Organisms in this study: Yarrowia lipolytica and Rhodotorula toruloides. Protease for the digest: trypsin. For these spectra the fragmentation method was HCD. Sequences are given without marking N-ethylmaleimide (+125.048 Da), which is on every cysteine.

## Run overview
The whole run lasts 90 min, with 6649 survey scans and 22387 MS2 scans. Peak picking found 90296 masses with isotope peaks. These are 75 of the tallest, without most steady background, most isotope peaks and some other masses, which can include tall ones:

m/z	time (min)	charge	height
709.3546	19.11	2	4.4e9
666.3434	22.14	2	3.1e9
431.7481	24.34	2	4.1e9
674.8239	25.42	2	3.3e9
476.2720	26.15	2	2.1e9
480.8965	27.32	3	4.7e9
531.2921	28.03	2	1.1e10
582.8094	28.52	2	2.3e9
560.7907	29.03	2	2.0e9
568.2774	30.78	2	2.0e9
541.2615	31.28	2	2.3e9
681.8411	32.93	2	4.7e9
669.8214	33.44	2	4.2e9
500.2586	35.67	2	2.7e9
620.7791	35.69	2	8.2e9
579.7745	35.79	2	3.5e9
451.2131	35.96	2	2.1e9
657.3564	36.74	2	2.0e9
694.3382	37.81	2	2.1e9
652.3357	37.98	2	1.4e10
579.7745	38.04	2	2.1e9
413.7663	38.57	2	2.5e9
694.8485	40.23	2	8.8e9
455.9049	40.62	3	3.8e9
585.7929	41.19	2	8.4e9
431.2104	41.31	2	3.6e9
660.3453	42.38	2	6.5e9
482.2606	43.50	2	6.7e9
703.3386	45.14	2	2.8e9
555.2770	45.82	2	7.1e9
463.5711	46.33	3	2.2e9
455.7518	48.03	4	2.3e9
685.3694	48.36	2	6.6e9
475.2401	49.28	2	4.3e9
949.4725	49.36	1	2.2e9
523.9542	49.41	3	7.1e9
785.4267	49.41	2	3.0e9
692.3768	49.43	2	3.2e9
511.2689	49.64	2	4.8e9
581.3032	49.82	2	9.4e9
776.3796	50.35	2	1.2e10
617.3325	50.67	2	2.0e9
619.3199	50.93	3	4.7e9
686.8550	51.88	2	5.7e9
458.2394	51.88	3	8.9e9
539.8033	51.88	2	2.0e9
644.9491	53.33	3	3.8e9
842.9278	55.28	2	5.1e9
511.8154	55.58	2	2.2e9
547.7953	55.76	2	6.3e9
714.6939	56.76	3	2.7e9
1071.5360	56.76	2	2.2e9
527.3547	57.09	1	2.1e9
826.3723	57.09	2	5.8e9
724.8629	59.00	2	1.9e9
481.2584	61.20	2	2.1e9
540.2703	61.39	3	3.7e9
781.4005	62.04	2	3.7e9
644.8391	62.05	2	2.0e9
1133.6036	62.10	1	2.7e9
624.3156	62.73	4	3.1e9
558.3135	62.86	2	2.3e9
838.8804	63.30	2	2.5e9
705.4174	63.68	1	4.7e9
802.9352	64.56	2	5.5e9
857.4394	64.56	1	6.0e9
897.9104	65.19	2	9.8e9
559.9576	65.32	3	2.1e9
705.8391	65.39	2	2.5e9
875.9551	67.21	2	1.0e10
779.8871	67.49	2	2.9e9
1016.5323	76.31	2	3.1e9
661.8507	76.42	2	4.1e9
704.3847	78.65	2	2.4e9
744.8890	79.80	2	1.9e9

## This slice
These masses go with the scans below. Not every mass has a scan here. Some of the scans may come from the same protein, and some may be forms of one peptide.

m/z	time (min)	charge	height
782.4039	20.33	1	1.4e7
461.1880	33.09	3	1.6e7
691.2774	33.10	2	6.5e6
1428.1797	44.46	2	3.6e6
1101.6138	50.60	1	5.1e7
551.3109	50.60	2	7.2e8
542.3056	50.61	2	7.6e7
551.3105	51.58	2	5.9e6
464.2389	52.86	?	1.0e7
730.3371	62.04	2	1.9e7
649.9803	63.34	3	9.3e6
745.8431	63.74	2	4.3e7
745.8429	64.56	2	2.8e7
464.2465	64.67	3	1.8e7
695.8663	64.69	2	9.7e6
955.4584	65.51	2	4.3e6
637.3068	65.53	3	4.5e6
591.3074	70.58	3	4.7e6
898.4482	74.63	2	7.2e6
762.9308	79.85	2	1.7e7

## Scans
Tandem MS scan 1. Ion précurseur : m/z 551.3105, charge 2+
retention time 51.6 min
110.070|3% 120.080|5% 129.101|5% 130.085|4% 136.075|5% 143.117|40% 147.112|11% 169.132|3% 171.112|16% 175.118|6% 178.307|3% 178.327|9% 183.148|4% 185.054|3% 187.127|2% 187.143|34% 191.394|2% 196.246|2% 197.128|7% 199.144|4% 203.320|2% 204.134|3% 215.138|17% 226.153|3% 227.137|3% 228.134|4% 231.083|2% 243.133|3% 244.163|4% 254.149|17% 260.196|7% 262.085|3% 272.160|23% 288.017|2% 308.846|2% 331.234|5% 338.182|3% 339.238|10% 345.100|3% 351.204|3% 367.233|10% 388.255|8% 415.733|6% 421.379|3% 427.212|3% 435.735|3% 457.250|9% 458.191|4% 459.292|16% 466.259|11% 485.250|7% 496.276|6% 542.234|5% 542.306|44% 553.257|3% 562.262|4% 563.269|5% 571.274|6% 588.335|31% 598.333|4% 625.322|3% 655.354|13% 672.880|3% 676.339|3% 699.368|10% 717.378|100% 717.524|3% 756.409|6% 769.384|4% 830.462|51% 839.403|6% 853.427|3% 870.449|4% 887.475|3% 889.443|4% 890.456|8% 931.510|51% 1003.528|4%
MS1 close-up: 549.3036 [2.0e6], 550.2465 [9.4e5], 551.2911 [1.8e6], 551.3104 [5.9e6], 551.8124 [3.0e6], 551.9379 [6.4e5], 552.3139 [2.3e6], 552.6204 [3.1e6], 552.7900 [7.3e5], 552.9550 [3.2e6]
Peak assignments: [(717.378, "y7"), (830.462, "y8"), (931.510, "y9"), (542.306, "parent-H2O 2+"), (143.117, "a2"), (187.143, "LT-CO internal"), (588.335, "y6"), (272.160, "b3"), (215.138, "LT internal"), (254.149, "b3-H2O"), (171.112, "b2"), (459.292, "y5"), (147.112, "y1"), (466.259, "y9 2+"), (367.233, "b4-H2O"), (699.368, "y7-H2O"), (457.250, "y9-H2O 2+"), (388.255, "y4"), (197.128, "LT-H2O internal"), (260.196, "y2"), (415.733, "y8 2+"), (496.276, "b5-H2O"), (129.101, "y1-H2O"), (331.234, "y3"), (244.163, "a3"), (130.085, "y1-NH3"), (243.133, "LE internal"), (625.322, "b6-H2O")]
What it could be:
#1 GLTLEEAGAIK 99%

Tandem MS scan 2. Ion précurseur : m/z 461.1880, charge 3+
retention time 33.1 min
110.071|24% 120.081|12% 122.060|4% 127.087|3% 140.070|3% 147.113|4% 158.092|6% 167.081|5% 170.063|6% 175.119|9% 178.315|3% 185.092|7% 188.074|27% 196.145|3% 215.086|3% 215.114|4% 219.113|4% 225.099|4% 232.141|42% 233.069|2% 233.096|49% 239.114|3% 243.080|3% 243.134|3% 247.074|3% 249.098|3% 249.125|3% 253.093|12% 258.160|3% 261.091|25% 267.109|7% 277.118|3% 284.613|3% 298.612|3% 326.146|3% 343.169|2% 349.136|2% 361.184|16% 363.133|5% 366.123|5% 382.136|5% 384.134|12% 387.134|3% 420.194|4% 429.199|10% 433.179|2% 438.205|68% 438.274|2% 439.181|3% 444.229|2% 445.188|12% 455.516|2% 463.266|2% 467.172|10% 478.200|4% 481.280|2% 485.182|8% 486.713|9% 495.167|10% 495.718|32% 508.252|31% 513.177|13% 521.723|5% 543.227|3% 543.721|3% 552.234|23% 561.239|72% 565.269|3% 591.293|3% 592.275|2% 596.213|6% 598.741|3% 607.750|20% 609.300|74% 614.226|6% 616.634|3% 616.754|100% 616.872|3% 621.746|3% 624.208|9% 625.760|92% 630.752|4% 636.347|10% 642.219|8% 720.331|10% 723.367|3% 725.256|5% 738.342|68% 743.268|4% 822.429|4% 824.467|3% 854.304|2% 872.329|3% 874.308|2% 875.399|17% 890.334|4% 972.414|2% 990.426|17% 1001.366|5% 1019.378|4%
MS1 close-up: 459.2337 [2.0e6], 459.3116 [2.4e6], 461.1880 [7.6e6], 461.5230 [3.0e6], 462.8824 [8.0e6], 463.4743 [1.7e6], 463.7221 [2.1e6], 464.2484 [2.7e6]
Peak assignments: [(616.754, "y10-H2O 2+"), (625.760, "y10 2+"), (609.300, "y5"), (561.239, "y9 2+"), (738.342, "y6"), (438.205, "y7 2+"), (233.096, "a2"), (232.141, "y2"), (495.718, "y8 2+"), (508.252, "y4"), (261.091, "b2"), (110.071, "immonium H"), (552.234, "y9-H2O 2+"), (875.399, "y7"), (990.426, "y8"), (361.184, "y3"), (513.177, "EMDH internal"), (253.093, "DH internal"), (120.081, "immonium F"), (384.134, "MDH internal"), (720.331, "y6-H2O"), (429.199, "y7-H2O 2+"), (175.119, "y1"), (486.713, "y8-H2O 2+"), (267.109, "HE internal"), (158.092, "y1-NH3"), (382.136, "DHE internal"), (225.099, "DH-CO internal"), (215.114, "y2-NH3"), (591.293, "y5-H2O"), (239.114, "HE-CO internal"), (249.125, "TF internal"), (243.080, "b2-H2O"), (247.074, "MD internal"), (249.098, "HE-H2O internal"), (277.118, "FE internal"), (387.134, "b6 2+"), (874.308, "b7"), (455.516, "parent-NH3 3+"), (592.275, "y5-NH3"), (972.414, "y8-H2O"), (343.169, "y3-H2O")]
What it could be:
#1 MEMDHETFEGR 99%

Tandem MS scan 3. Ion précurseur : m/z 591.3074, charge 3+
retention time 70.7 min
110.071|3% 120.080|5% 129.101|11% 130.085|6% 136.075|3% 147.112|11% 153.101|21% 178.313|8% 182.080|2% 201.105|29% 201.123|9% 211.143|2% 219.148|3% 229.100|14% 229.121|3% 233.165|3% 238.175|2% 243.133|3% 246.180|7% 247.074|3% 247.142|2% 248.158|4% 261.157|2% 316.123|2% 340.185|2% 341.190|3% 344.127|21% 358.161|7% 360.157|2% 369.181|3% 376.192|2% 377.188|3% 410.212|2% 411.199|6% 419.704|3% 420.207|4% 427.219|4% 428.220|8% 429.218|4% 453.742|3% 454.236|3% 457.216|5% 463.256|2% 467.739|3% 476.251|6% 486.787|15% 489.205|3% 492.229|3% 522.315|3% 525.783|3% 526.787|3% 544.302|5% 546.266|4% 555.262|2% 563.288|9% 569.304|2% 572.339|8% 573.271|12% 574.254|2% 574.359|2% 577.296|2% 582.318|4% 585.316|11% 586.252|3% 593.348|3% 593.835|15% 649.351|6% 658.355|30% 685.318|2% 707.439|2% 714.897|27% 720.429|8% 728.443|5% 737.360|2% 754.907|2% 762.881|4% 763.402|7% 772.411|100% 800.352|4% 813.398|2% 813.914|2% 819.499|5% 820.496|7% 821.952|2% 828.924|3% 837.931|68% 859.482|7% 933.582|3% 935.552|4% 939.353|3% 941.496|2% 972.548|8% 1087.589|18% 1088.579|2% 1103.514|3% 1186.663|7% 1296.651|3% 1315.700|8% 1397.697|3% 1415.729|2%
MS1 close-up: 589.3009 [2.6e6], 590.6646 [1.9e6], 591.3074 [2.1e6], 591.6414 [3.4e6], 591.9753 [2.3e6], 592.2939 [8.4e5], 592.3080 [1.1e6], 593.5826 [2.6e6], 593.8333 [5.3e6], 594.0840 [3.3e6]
Peak assignments: [(772.411, "y14 2+"), (837.931, "y15 2+"), (658.355, "y12 2+"), (201.105, "a2"), (714.897, "y13 2+"), (344.127, "b3"), (1087.589, "y10"), (486.787, "y9 2+"), (593.835, "y11 2+"), (229.100, "b2"), (147.112, "y1"), (129.101, "y1-H2O"), (201.123, "y4-NH3 2+"), (572.339, "y6"), (1315.700, "y12"), (859.482, "y8"), (1186.663, "y11"), (358.161, "DIE internal"), (763.402, "y14-H2O 2+"), (649.351, "y12-H2O 2+"), (130.085, "y1-NH3"), (457.216, "b4"), (728.443, "y7"), (544.302, "y10 2+"), (429.218, "a4"), (248.158, "y2"), (800.352, "b7"), (762.881, "b14 2+"), (243.133, "IE internal"), (586.252, "b5"), (247.074, "MD internal"), (828.924, "y15-H2O 2+"), (813.398, "b15 2+"), (360.157, "MDI internal"), (685.318, "b6")]
What it could be:
#1 PMDIEVDIMRPGGLTK 99%

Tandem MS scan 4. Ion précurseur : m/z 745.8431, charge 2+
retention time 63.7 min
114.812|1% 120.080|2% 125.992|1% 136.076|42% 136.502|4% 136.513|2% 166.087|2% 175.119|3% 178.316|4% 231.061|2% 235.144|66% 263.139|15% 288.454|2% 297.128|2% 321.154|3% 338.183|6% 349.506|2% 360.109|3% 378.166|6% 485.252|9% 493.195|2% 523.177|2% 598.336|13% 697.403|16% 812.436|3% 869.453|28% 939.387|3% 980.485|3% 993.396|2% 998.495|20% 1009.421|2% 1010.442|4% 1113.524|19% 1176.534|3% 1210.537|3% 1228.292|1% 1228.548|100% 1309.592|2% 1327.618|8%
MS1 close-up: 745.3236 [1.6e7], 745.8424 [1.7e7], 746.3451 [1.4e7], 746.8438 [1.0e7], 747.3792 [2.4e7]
Peak assignments: [(1228.548, "y10"), (235.144, "a2"), (136.076, "immonium Y"), (869.453, "y7"), (998.495, "y8"), (1113.524, "y9"), (697.403, "y5"), (263.139, "b2"), (598.336, "y4"), (485.252, "y3"), (1327.618, "y11"), (338.183, "y2"), (378.166, "b3"), (1210.537, "y10-H2O"), (980.485, "y8-H2O"), (175.119, "y1"), (321.154, "y2-NH3"), (812.436, "y6"), (231.061, "DD internal"), (493.195, "b4"), (120.080, "immonium F")]
What it could be:
#1 YVDDEGDVLFYR 99%

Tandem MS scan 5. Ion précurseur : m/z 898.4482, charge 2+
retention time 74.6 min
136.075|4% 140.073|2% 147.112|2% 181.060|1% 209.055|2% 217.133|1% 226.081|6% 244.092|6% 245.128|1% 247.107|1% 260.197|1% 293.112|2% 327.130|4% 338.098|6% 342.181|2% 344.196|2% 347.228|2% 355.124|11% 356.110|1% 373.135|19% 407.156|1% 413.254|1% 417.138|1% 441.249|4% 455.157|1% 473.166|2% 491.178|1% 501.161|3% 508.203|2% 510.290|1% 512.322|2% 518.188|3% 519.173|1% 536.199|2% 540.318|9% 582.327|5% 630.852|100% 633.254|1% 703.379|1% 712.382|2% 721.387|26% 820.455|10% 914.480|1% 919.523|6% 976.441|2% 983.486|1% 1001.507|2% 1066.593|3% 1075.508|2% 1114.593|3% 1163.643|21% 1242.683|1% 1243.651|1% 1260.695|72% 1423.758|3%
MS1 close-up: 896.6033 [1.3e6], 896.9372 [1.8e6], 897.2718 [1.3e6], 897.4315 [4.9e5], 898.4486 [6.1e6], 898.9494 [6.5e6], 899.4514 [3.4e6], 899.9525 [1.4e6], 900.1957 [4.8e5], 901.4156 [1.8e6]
Peak assignments: [(630.852, "y11 2+"), (1260.695, "y11"), (721.387, "y6"), (1163.643, "y10"), (373.135, "b3"), (355.124, "b3-H2O"), (820.455, "y7"), (540.318, "PPFVV internal"), (244.092, "b2"), (919.523, "y8"), (226.081, "b2-H2O"), (582.327, "y10 2+"), (441.249, "PPFV internal"), (136.075, "immonium Y"), (518.188, "b4-H2O"), (1066.593, "y9"), (1423.758, "y12"), (536.199, "b4"), (293.112, "EY internal"), (508.203, "a4"), (342.181, "PPF internal"), (712.382, "y12 2+"), (1075.508, "b9"), (147.112, "y1"), (976.441, "b8"), (347.228, "y3"), (344.196, "PFV internal"), (407.156, "NEY internal"), (510.290, "y4"), (703.379, "y6-H2O"), (245.128, "PF internal"), (260.197, "y2"), (356.110, "b3-NH3"), (519.173, "b4-NH3"), (1242.683, "y11-H2O"), (633.254, "b5"), (217.133, "PF-CO internal")]
What it could be:
#1 ENEYPPFVVPNYSIK 99%

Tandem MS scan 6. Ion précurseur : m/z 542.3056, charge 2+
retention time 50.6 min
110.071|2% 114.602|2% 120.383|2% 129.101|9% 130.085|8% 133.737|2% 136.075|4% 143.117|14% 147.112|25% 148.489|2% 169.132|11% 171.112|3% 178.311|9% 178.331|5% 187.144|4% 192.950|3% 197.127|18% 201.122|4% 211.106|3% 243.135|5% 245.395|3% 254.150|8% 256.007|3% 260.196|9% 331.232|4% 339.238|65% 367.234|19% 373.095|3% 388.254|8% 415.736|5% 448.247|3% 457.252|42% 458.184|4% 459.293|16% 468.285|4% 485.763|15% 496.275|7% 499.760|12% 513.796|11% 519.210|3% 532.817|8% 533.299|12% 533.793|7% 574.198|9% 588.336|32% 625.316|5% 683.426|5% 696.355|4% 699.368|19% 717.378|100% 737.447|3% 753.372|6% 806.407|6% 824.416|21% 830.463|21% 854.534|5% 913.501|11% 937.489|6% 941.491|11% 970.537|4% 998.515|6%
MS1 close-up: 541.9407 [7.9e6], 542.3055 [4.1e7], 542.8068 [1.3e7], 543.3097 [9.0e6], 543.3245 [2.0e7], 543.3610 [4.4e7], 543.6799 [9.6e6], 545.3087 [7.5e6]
Relative to scan 1, this peptide measures about 18.01 Da lighter. The peaks in common include that scan's y2, y3, y4, y5, y6, y7, y8 and y8 2+. Shifted by that mass, divided by the ion's charge: scan 1's b3 to 254.150, y9 to 913.501, y9 2+ to 457.252.
Peak assignments: [(717.378, "y7"), (339.238, "a4"), (457.252, "y9 2+"), (588.336, "y6"), (147.112, "y1"), (830.463, "y8"), (824.416, "b9"), (699.368, "y7-H2O"), (367.234, "b4"), (197.127, "LT(-h2o) internal"), (459.293, "y5"), (143.117, "a2"), (533.299, "parent-H2O 2+"), (513.796, "y10 2+"), (169.132, "LT(-h2o)-CO internal"), (913.501, "y9"), (260.196, "y2"), (129.101, "y1-H2O"), (388.254, "y4"), (254.150, "b3"), (130.085, "y1-NH3"), (533.793, "parent-NH3 2+"), (496.275, "b5"), (937.489, "b10"), (806.407, "b9-H2O"), (753.372, "b8"), (415.736, "y8 2+"), (625.316, "b6"), (243.135, "LE internal"), (331.232, "y3"), (696.355, "b7"), (448.247, "y9-H2O 2+"), (171.112, "b2")]
What it could be:
#1 GLT(-h2o)LEEAGAIK 90%

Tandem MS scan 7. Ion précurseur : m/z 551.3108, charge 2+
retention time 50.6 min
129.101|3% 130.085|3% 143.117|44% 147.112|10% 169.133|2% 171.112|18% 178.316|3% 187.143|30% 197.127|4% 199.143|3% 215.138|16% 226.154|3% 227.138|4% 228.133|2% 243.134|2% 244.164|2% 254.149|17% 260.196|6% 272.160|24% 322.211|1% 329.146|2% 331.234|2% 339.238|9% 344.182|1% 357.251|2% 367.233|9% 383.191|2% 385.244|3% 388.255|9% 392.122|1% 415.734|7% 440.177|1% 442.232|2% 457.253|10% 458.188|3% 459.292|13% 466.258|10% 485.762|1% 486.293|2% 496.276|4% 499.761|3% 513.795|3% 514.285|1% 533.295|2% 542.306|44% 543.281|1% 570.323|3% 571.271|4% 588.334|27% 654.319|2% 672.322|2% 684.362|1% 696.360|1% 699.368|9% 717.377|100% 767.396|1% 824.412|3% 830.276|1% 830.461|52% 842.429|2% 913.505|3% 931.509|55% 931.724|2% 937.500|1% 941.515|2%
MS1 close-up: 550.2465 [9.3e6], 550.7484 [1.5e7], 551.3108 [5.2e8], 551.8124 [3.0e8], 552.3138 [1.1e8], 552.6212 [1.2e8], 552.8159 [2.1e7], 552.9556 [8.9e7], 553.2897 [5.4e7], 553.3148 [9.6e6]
The same precursor as scan 1. Shared peaks include scan 1's y4, y5, y6, y7, y8, y8 2+, y9 and y9 2+.
Peak assignments: [(717.377, "y7"), (931.509, "y9"), (830.461, "y8"), (143.117, "a2"), (542.306, "parent-H2O 2+"), (187.143, "LT-CO internal"), (588.334, "y6"), (272.160, "b3"), (171.112, "b2"), (254.149, "b3-H2O"), (215.138, "LT internal"), (459.292, "y5"), (466.258, "y9 2+"), (147.112, "y1"), (457.253, "y9-H2O 2+"), (388.255, "y4"), (367.233, "b4-H2O"), (699.368, "y7-H2O"), (415.734, "y8 2+"), (260.196, "y2"), (197.127, "LT-H2O internal"), (496.276, "b5-H2O"), (913.505, "y9-H2O"), (513.795, "y10-H2O 2+"), (130.085, "y1-NH3"), (570.323, "y6-H2O"), (385.244, "b4"), (824.412, "b9-H2O"), (129.101, "y1-H2O"), (331.234, "y3"), (243.134, "LE internal"), (357.251, "a4"), (486.293, "a5"), (329.146, "EAGA internal"), (244.164, "a3"), (842.429, "b9"), (937.500, "b10-H2O"), (696.360, "b7-H2O"), (344.182, "TLE internal"), (514.285, "b5")]
What it could be:
#1 GLTLEEAGAIK 99%

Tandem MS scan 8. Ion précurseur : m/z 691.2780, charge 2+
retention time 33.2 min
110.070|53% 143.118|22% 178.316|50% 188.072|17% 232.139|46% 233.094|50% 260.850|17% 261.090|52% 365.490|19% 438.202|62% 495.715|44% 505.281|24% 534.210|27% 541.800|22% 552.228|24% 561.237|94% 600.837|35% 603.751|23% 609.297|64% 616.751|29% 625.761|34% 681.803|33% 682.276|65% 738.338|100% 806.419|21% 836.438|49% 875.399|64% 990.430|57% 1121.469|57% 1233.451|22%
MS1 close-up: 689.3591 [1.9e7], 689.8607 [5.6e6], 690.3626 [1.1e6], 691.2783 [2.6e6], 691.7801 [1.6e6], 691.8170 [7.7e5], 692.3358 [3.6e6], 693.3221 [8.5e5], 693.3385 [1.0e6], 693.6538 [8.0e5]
The same neutral mass as scan 2, at another charge and at about the same time. Recurring here: that scan's y5, y6, y7, y7 2+, y8, y8 2+, y9 2+ and y10 2+.
Peak assignments: [(738.338, "y6"), (561.237, "y9 2+"), (682.276, "parent-H2O 2+"), (875.399, "y7"), (609.297, "y5"), (438.202, "y7 2+"), (1121.469, "y9"), (990.430, "y8"), (110.070, "immonium H"), (261.090, "b2"), (233.094, "a2"), (232.139, "y2"), (495.715, "y8 2+"), (625.761, "y10 2+"), (616.751, "y10-H2O 2+"), (552.228, "y9-H2O 2+")]
What it could be:
#1 MEMDHETFEGR 99%

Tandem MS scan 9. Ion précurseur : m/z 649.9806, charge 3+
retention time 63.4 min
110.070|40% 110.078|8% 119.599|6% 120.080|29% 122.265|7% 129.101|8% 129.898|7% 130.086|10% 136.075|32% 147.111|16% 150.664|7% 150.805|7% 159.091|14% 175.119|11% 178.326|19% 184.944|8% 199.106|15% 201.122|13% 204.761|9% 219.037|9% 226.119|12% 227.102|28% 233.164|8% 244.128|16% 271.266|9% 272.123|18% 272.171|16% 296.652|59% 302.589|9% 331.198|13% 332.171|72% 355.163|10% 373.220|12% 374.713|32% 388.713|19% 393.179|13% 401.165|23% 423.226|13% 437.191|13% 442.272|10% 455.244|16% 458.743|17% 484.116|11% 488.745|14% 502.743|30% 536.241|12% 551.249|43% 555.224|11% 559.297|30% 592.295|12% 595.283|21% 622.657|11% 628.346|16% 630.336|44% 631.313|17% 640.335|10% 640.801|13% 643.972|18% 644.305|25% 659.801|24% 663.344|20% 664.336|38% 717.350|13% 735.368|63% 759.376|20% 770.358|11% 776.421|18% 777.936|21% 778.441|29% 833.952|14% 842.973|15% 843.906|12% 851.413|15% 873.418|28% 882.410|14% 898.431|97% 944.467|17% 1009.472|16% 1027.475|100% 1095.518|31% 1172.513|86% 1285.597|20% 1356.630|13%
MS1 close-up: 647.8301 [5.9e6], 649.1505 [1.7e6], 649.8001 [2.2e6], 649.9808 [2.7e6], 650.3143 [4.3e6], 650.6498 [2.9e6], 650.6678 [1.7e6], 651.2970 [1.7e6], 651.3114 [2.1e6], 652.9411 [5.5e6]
Peak assignments: [(1172.513, "y9"), (332.171, "b6 2+"), (296.652, "b5 2+"), (630.336, "y5"), (110.070, "immonium H"), (559.297, "y4"), (502.743, "b8 2+"), (120.080, "immonium F"), (873.418, "y7"), (644.305, "parent-NH3 3+"), (659.801, "b11 2+"), (595.283, "b10 2+"), (1285.597, "y10"), (759.376, "y6"), (663.344, "b6"), (388.713, "b7 2+"), (643.972, "parent-H2O 3+"), (776.421, "b7"), (944.467, "y8"), (272.171, "y2"), (455.244, "b4"), (159.091, "immonium W"), (1356.630, "y11"), (592.295, "b5"), (373.220, "y3"), (175.119, "y1")]
What it could be:
#1 HGLFHAICANEAWTPR 99%

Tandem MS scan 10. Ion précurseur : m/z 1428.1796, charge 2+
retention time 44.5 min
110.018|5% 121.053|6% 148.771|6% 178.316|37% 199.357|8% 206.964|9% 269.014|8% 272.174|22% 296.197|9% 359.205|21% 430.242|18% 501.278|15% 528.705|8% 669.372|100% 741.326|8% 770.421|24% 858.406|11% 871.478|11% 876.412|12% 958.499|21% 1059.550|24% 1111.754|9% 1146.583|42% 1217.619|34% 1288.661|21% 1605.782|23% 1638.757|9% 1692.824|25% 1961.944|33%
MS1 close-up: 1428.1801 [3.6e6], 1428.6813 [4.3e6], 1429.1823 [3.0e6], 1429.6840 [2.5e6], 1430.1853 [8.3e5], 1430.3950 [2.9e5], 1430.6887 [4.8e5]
Peak assignments: [(669.372, "y7"), (1146.583, "y12"), (1217.619, "y13"), (1961.944, "y21"), (1692.824, "y18"), (770.421, "y8"), (1059.550, "y11"), (1605.782, "y17"), (272.174, "y2"), (958.499, "y10"), (1288.661, "y14"), (359.205, "y3"), (430.242, "y4"), (501.278, "y5"), (876.412, "b8-H2O"), (871.478, "y9"), (1638.757, "b16"), (296.197, "b3-H2O")]
What it could be:
#1 VTIYENSSPATSSETAASTSTTPAAASPR 99%

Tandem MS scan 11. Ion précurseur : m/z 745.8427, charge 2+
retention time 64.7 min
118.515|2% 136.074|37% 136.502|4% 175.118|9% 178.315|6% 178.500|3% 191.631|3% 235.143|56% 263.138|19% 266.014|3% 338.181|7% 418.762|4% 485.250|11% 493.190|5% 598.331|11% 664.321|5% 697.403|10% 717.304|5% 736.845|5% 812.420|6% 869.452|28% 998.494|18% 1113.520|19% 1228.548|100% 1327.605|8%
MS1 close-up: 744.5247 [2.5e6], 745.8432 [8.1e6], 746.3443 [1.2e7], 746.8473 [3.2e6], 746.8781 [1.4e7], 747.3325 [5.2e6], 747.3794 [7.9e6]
Same precursor as scan 4. Shared peaks include scan 4's y4, y5, y6, y7, y8, y9, y10 and y11.
Peak assignments: [(1228.548, "y10"), (235.143, "a2"), (136.074, "immonium Y"), (869.452, "y7"), (1113.520, "y9"), (263.138, "b2"), (998.494, "y8"), (485.250, "y3"), (598.331, "y4"), (697.403, "y5"), (175.118, "y1"), (1327.605, "y11"), (338.181, "y2"), (812.420, "y6"), (736.845, "parent-H2O 2+"), (664.321, "y11 2+"), (493.190, "b4")]
What it could be:
#1 YVDDEGDVLFYR 99%

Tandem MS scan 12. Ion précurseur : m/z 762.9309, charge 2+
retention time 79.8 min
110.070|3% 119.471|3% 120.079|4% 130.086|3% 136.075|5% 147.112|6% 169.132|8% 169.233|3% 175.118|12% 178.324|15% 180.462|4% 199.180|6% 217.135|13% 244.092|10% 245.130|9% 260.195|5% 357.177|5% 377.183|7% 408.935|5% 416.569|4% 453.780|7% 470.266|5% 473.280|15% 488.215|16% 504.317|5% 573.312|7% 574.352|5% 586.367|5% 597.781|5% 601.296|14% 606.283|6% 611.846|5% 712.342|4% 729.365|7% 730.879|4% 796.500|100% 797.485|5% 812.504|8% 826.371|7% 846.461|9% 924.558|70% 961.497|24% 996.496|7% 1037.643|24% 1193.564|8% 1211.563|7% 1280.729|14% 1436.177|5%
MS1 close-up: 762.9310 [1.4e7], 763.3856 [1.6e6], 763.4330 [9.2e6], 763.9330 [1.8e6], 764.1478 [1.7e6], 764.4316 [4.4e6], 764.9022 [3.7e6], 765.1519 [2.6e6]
Peak assignments: [(796.500, "y7"), (924.558, "y8"), (1037.643, "y9"), (488.215, "b4"), (473.280, "y4"), (601.296, "b5"), (1280.729, "y11"), (217.135, "a2"), (175.118, "y1"), (244.092, "DQ internal"), (245.130, "b2"), (729.365, "b6"), (357.177, "DQI internal"), (586.367, "y5")]
What it could be:
#1 LMDQIQPLIANIR 99%

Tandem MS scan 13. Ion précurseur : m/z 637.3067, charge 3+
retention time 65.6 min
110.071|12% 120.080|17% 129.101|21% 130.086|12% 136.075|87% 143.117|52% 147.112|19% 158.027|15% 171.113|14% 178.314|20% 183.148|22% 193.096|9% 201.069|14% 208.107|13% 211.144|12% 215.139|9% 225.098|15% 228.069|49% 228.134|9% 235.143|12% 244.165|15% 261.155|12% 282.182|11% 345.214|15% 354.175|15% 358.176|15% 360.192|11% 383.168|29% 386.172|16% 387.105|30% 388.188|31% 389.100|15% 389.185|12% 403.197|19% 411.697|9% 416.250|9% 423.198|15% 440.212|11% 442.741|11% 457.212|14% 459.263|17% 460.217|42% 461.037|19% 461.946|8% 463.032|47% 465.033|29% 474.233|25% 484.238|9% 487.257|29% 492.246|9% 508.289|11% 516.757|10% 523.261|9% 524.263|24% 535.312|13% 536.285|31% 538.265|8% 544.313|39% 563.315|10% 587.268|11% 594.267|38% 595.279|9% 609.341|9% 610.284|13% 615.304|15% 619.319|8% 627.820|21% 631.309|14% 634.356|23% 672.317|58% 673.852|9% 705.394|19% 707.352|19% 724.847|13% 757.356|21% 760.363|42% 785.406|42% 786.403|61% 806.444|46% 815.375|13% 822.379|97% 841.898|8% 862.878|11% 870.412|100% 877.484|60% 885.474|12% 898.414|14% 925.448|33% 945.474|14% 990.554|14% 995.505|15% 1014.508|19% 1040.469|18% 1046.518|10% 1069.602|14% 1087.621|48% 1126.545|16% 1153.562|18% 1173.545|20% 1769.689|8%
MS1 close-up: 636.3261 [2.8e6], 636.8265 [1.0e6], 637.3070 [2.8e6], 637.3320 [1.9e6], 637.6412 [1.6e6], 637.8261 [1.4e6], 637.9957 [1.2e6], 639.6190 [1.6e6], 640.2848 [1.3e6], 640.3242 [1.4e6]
Peak assignments: [(870.412, "y17 2+"), (136.075, "immonium Y"), (143.117, "a2"), (760.363, "y15 2+"), (925.448, "y9"), (129.101, "y1-H2O"), (757.356, "b8"), (403.197, "PAFS internal"), (147.112, "y1"), (1040.469, "y10"), (1153.562, "b12"), (120.080, "immonium F"), (358.176, "y4-H2O"), (631.309, "parent-H2O 3+"), (171.113, "b2"), (724.847, "y14 2+"), (610.284, "y6"), (110.071, "immonium H"), (130.086, "y1-NH3"), (261.155, "y3"), (228.134, "b3"), (523.261, "y5"), (484.238, "b10-H2O 2+"), (841.898, "y16 2+")]
What it could be:
#1 GLGYAASHIDPAFSFDGGK 99%

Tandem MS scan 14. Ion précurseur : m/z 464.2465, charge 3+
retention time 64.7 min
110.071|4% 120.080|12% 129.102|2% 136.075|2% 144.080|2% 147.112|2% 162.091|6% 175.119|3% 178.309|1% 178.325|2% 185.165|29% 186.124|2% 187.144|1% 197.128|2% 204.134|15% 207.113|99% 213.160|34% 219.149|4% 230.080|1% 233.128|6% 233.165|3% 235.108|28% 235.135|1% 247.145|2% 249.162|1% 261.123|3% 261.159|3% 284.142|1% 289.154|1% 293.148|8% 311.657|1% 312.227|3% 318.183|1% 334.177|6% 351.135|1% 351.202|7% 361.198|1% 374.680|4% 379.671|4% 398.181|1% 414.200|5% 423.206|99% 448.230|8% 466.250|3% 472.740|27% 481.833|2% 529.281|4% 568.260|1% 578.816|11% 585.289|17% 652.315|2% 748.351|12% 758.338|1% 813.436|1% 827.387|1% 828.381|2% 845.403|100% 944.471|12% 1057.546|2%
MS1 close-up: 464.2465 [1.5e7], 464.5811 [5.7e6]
Peak assignments: [(845.403, "y6"), (423.206, "y6 2+"), (207.113, "a2"), (213.160, "VL internal"), (185.165, "VL-CO internal"), (235.108, "b2"), (472.740, "y7 2+"), (585.289, "y4"), (748.351, "y5"), (120.080, "immonium F"), (944.471, "y7"), (578.816, "y9 2+"), (293.148, "y4 2+"), (448.230, "y3"), (334.177, "b3"), (233.128, "PY-CO internal"), (414.200, "y6-H2O 2+"), (374.680, "y5 2+"), (219.149, "FV-CO internal"), (110.071, "immonium H"), (529.281, "y8 2+"), (261.123, "PY internal"), (312.227, "VLV internal"), (175.119, "y1"), (136.075, "immonium Y"), (828.381, "y6-NH3"), (247.145, "FV internal"), (197.128, "VP internal"), (398.181, "PYH internal"), (827.387, "y6-H2O"), (361.198, "y2"), (284.142, "y4-H2O 2+"), (568.260, "y4-NH3")]
What it could be:
#1 SFVLVPYHSWR 99%

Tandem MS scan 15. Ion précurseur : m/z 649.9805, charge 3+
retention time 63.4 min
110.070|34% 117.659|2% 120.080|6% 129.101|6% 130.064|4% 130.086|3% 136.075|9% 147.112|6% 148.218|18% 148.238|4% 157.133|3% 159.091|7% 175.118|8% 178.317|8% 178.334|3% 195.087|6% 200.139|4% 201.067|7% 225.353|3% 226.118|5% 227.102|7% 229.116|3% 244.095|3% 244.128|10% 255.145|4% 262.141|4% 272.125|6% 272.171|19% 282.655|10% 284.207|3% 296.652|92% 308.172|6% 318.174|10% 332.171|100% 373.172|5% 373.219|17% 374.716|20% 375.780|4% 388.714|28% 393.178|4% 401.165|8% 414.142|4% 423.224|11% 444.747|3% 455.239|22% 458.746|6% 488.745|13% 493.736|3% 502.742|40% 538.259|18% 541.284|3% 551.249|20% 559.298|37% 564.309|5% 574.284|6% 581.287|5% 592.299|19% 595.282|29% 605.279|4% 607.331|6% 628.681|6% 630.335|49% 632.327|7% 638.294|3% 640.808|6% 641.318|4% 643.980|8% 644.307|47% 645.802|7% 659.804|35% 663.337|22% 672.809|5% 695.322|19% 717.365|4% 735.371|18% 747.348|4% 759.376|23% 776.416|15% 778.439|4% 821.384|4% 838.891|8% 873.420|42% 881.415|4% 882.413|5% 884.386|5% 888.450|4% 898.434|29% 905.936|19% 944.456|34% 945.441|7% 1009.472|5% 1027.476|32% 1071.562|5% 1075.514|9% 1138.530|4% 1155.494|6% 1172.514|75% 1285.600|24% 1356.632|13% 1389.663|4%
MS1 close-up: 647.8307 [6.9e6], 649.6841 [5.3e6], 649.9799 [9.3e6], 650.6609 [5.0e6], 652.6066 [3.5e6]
The same precursor as scan 9 and at about the same time. Recurring here: that scan's y4, y5, y6, y7, y8, y9, y10 and y11.
Peak assignments: [(332.171, "b6 2+"), (296.652, "b5 2+"), (1172.514, "y9"), (630.335, "y5"), (644.307, "parent-NH3 3+"), (873.420, "y7"), (502.742, "b8 2+"), (559.298, "y4"), (659.804, "b11 2+"), (944.456, "y8"), (110.070, "immonium H"), (595.282, "b10 2+"), (388.714, "b7 2+"), (1285.600, "y10"), (759.376, "y6"), (663.337, "b6"), (455.239, "b4"), (695.322, "b12 2+"), (905.936, "y15 2+"), (272.171, "y2"), (592.299, "b5"), (538.259, "b9 2+"), (373.219, "y3"), (776.416, "b7"), (1356.632, "y11"), (1075.514, "b9"), (838.891, "b14 2+"), (643.980, "parent-H2O 3+"), (175.118, "y1"), (159.091, "immonium W"), (1155.494, "y9-NH3"), (120.080, "immonium F"), (574.284, "b5-H2O"), (308.172, "b3"), (195.087, "b2"), (255.145, "y2-NH3"), (747.348, "y12 2+"), (414.142, "CAN internal"), (541.284, "y4-H2O"), (493.736, "b8-H2O 2+"), (244.095, "NE internal")]
What it could be:
#1 HGLFHAICANEAWTPR 99%

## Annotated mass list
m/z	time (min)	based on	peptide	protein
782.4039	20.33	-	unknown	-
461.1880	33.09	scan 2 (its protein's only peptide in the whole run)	MEMDHETFEGR	Uncharacterized protein (A0A511KL23) (rests on one peptide)
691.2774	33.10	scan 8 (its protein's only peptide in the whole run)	MEMDHETFEGR	Uncharacterized protein (A0A511KL23) (rests on one peptide)
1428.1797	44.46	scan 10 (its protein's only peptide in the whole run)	VTIYENSSPATSSETAASTSTTPAAASPR	NTH1 (rests on one peptide)
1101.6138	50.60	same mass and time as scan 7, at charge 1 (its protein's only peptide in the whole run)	GLTLEEAGAIK	Iron-sulfur cluster assembly protein (A0A0K3CKI2) (rests on one peptide)
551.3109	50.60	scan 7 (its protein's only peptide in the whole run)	GLTLEEAGAIK	Iron-sulfur cluster assembly protein (A0A0K3CKI2) (rests on one peptide)
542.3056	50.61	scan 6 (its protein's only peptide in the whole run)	GLT(-h2o)LEEAGAIK	Iron-sulfur cluster assembly protein (A0A0K3CKI2) (rests on one peptide)
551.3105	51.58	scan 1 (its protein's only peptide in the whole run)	GLTLEEAGAIK	Iron-sulfur cluster assembly protein (A0A0K3CKI2) (rests on one peptide)
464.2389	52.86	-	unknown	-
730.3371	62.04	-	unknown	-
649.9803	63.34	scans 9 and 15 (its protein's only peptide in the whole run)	HGLFHAICANEAWTPR	Elongation of fatty acids protein (A0A2T0A3Z3) (rests on one peptide)
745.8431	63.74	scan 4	YVDDEGDVLFYR	BY PROTMAP: gi|472580437|gb|EMS18237.1| delta-12 fatty acid desaturase [Rhodosporidium toruloides NP11] gi|647395144|emb|CDR36347.1| RHTO0S02e00760g1_1 [Rhodosporidium toruloides] (A0A0K3CBP2)
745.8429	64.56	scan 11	YVDDEGDVLFYR	BY PROTMAP: gi|472580437|gb|EMS18237.1| delta-12 fatty acid desaturase [Rhodosporidium toruloides NP11] gi|647395144|emb|CDR36347.1| RHTO0S02e00760g1_1 [Rhodosporidium toruloides] (A0A0K3CBP2)
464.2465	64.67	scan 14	SFVLVPYHSWR	BY PROTMAP: gi|472580437|gb|EMS18237.1| delta-12 fatty acid desaturase [Rhodosporidium toruloides NP11] gi|647395144|emb|CDR36347.1| RHTO0S02e00760g1_1 [Rhodosporidium toruloides] (A0A0K3CBP2)
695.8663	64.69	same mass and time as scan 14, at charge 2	SFVLVPYHSWR	BY PROTMAP: gi|472580437|gb|EMS18237.1| delta-12 fatty acid desaturase [Rhodosporidium toruloides NP11] gi|647395144|emb|CDR36347.1| RHTO0S02e00760g1_1 [Rhodosporidium toruloides] (A0A0K3CBP2)
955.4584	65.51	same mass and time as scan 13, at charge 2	GLGYAASHIDPAFSFDGGK	BY PROTMAP: gi|472580437|gb|EMS18237.1| delta-12 fatty acid desaturase [Rhodosporidium toruloides NP11] gi|647395144|emb|CDR36347.1| RHTO0S02e00760g1_1 [Rhodosporidium toruloides] (A0A0K3CBP2)
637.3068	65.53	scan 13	GLGYAASHIDPAFSFDGGK	BY PROTMAP: gi|472580437|gb|EMS18237.1| delta-12 fatty acid desaturase [Rhodosporidium toruloides NP11] gi|647395144|emb|CDR36347.1| RHTO0S02e00760g1_1 [Rhodosporidium toruloides] (A0A0K3CBP2)
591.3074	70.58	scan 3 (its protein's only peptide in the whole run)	PMDIEVDIMRPGGLTK	P-loop containing nucleoside triphosphate hydrolase protein (A0A2T0AH11) (rests on one peptide)
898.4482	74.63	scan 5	ENEYPPFVVPNYSIK	BY PROTMAP: gi|472580437|gb|EMS18237.1| delta-12 fatty acid desaturase [Rhodosporidium toruloides NP11] gi|647395144|emb|CDR36347.1| RHTO0S02e00760g1_1 [Rhodosporidium toruloides] (A0A0K3CBP2)
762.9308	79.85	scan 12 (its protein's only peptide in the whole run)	LMDQIQPLIANIR	Proteophosphoglycan 5 (A0A2T0A9F6) (rests on one peptide)

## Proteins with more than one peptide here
- Scans 4, 5, 11, 13 and 14: 4 peptides of BY PROTMAP: gi|472580437|gb|EMS18237.1| delta-12 fatty acid desaturase [Rhodosporidium toruloides NP11] gi|647395144|emb|CDR36347.1| RHTO0S02e00760g1_1 [Rhodosporidium toruloides] (FGENESH: predicted gene_1.422, A0A0K3CBP2). These scans cover residues 42-56, 87-105, 162-172 and 416-427 of its 451 residues.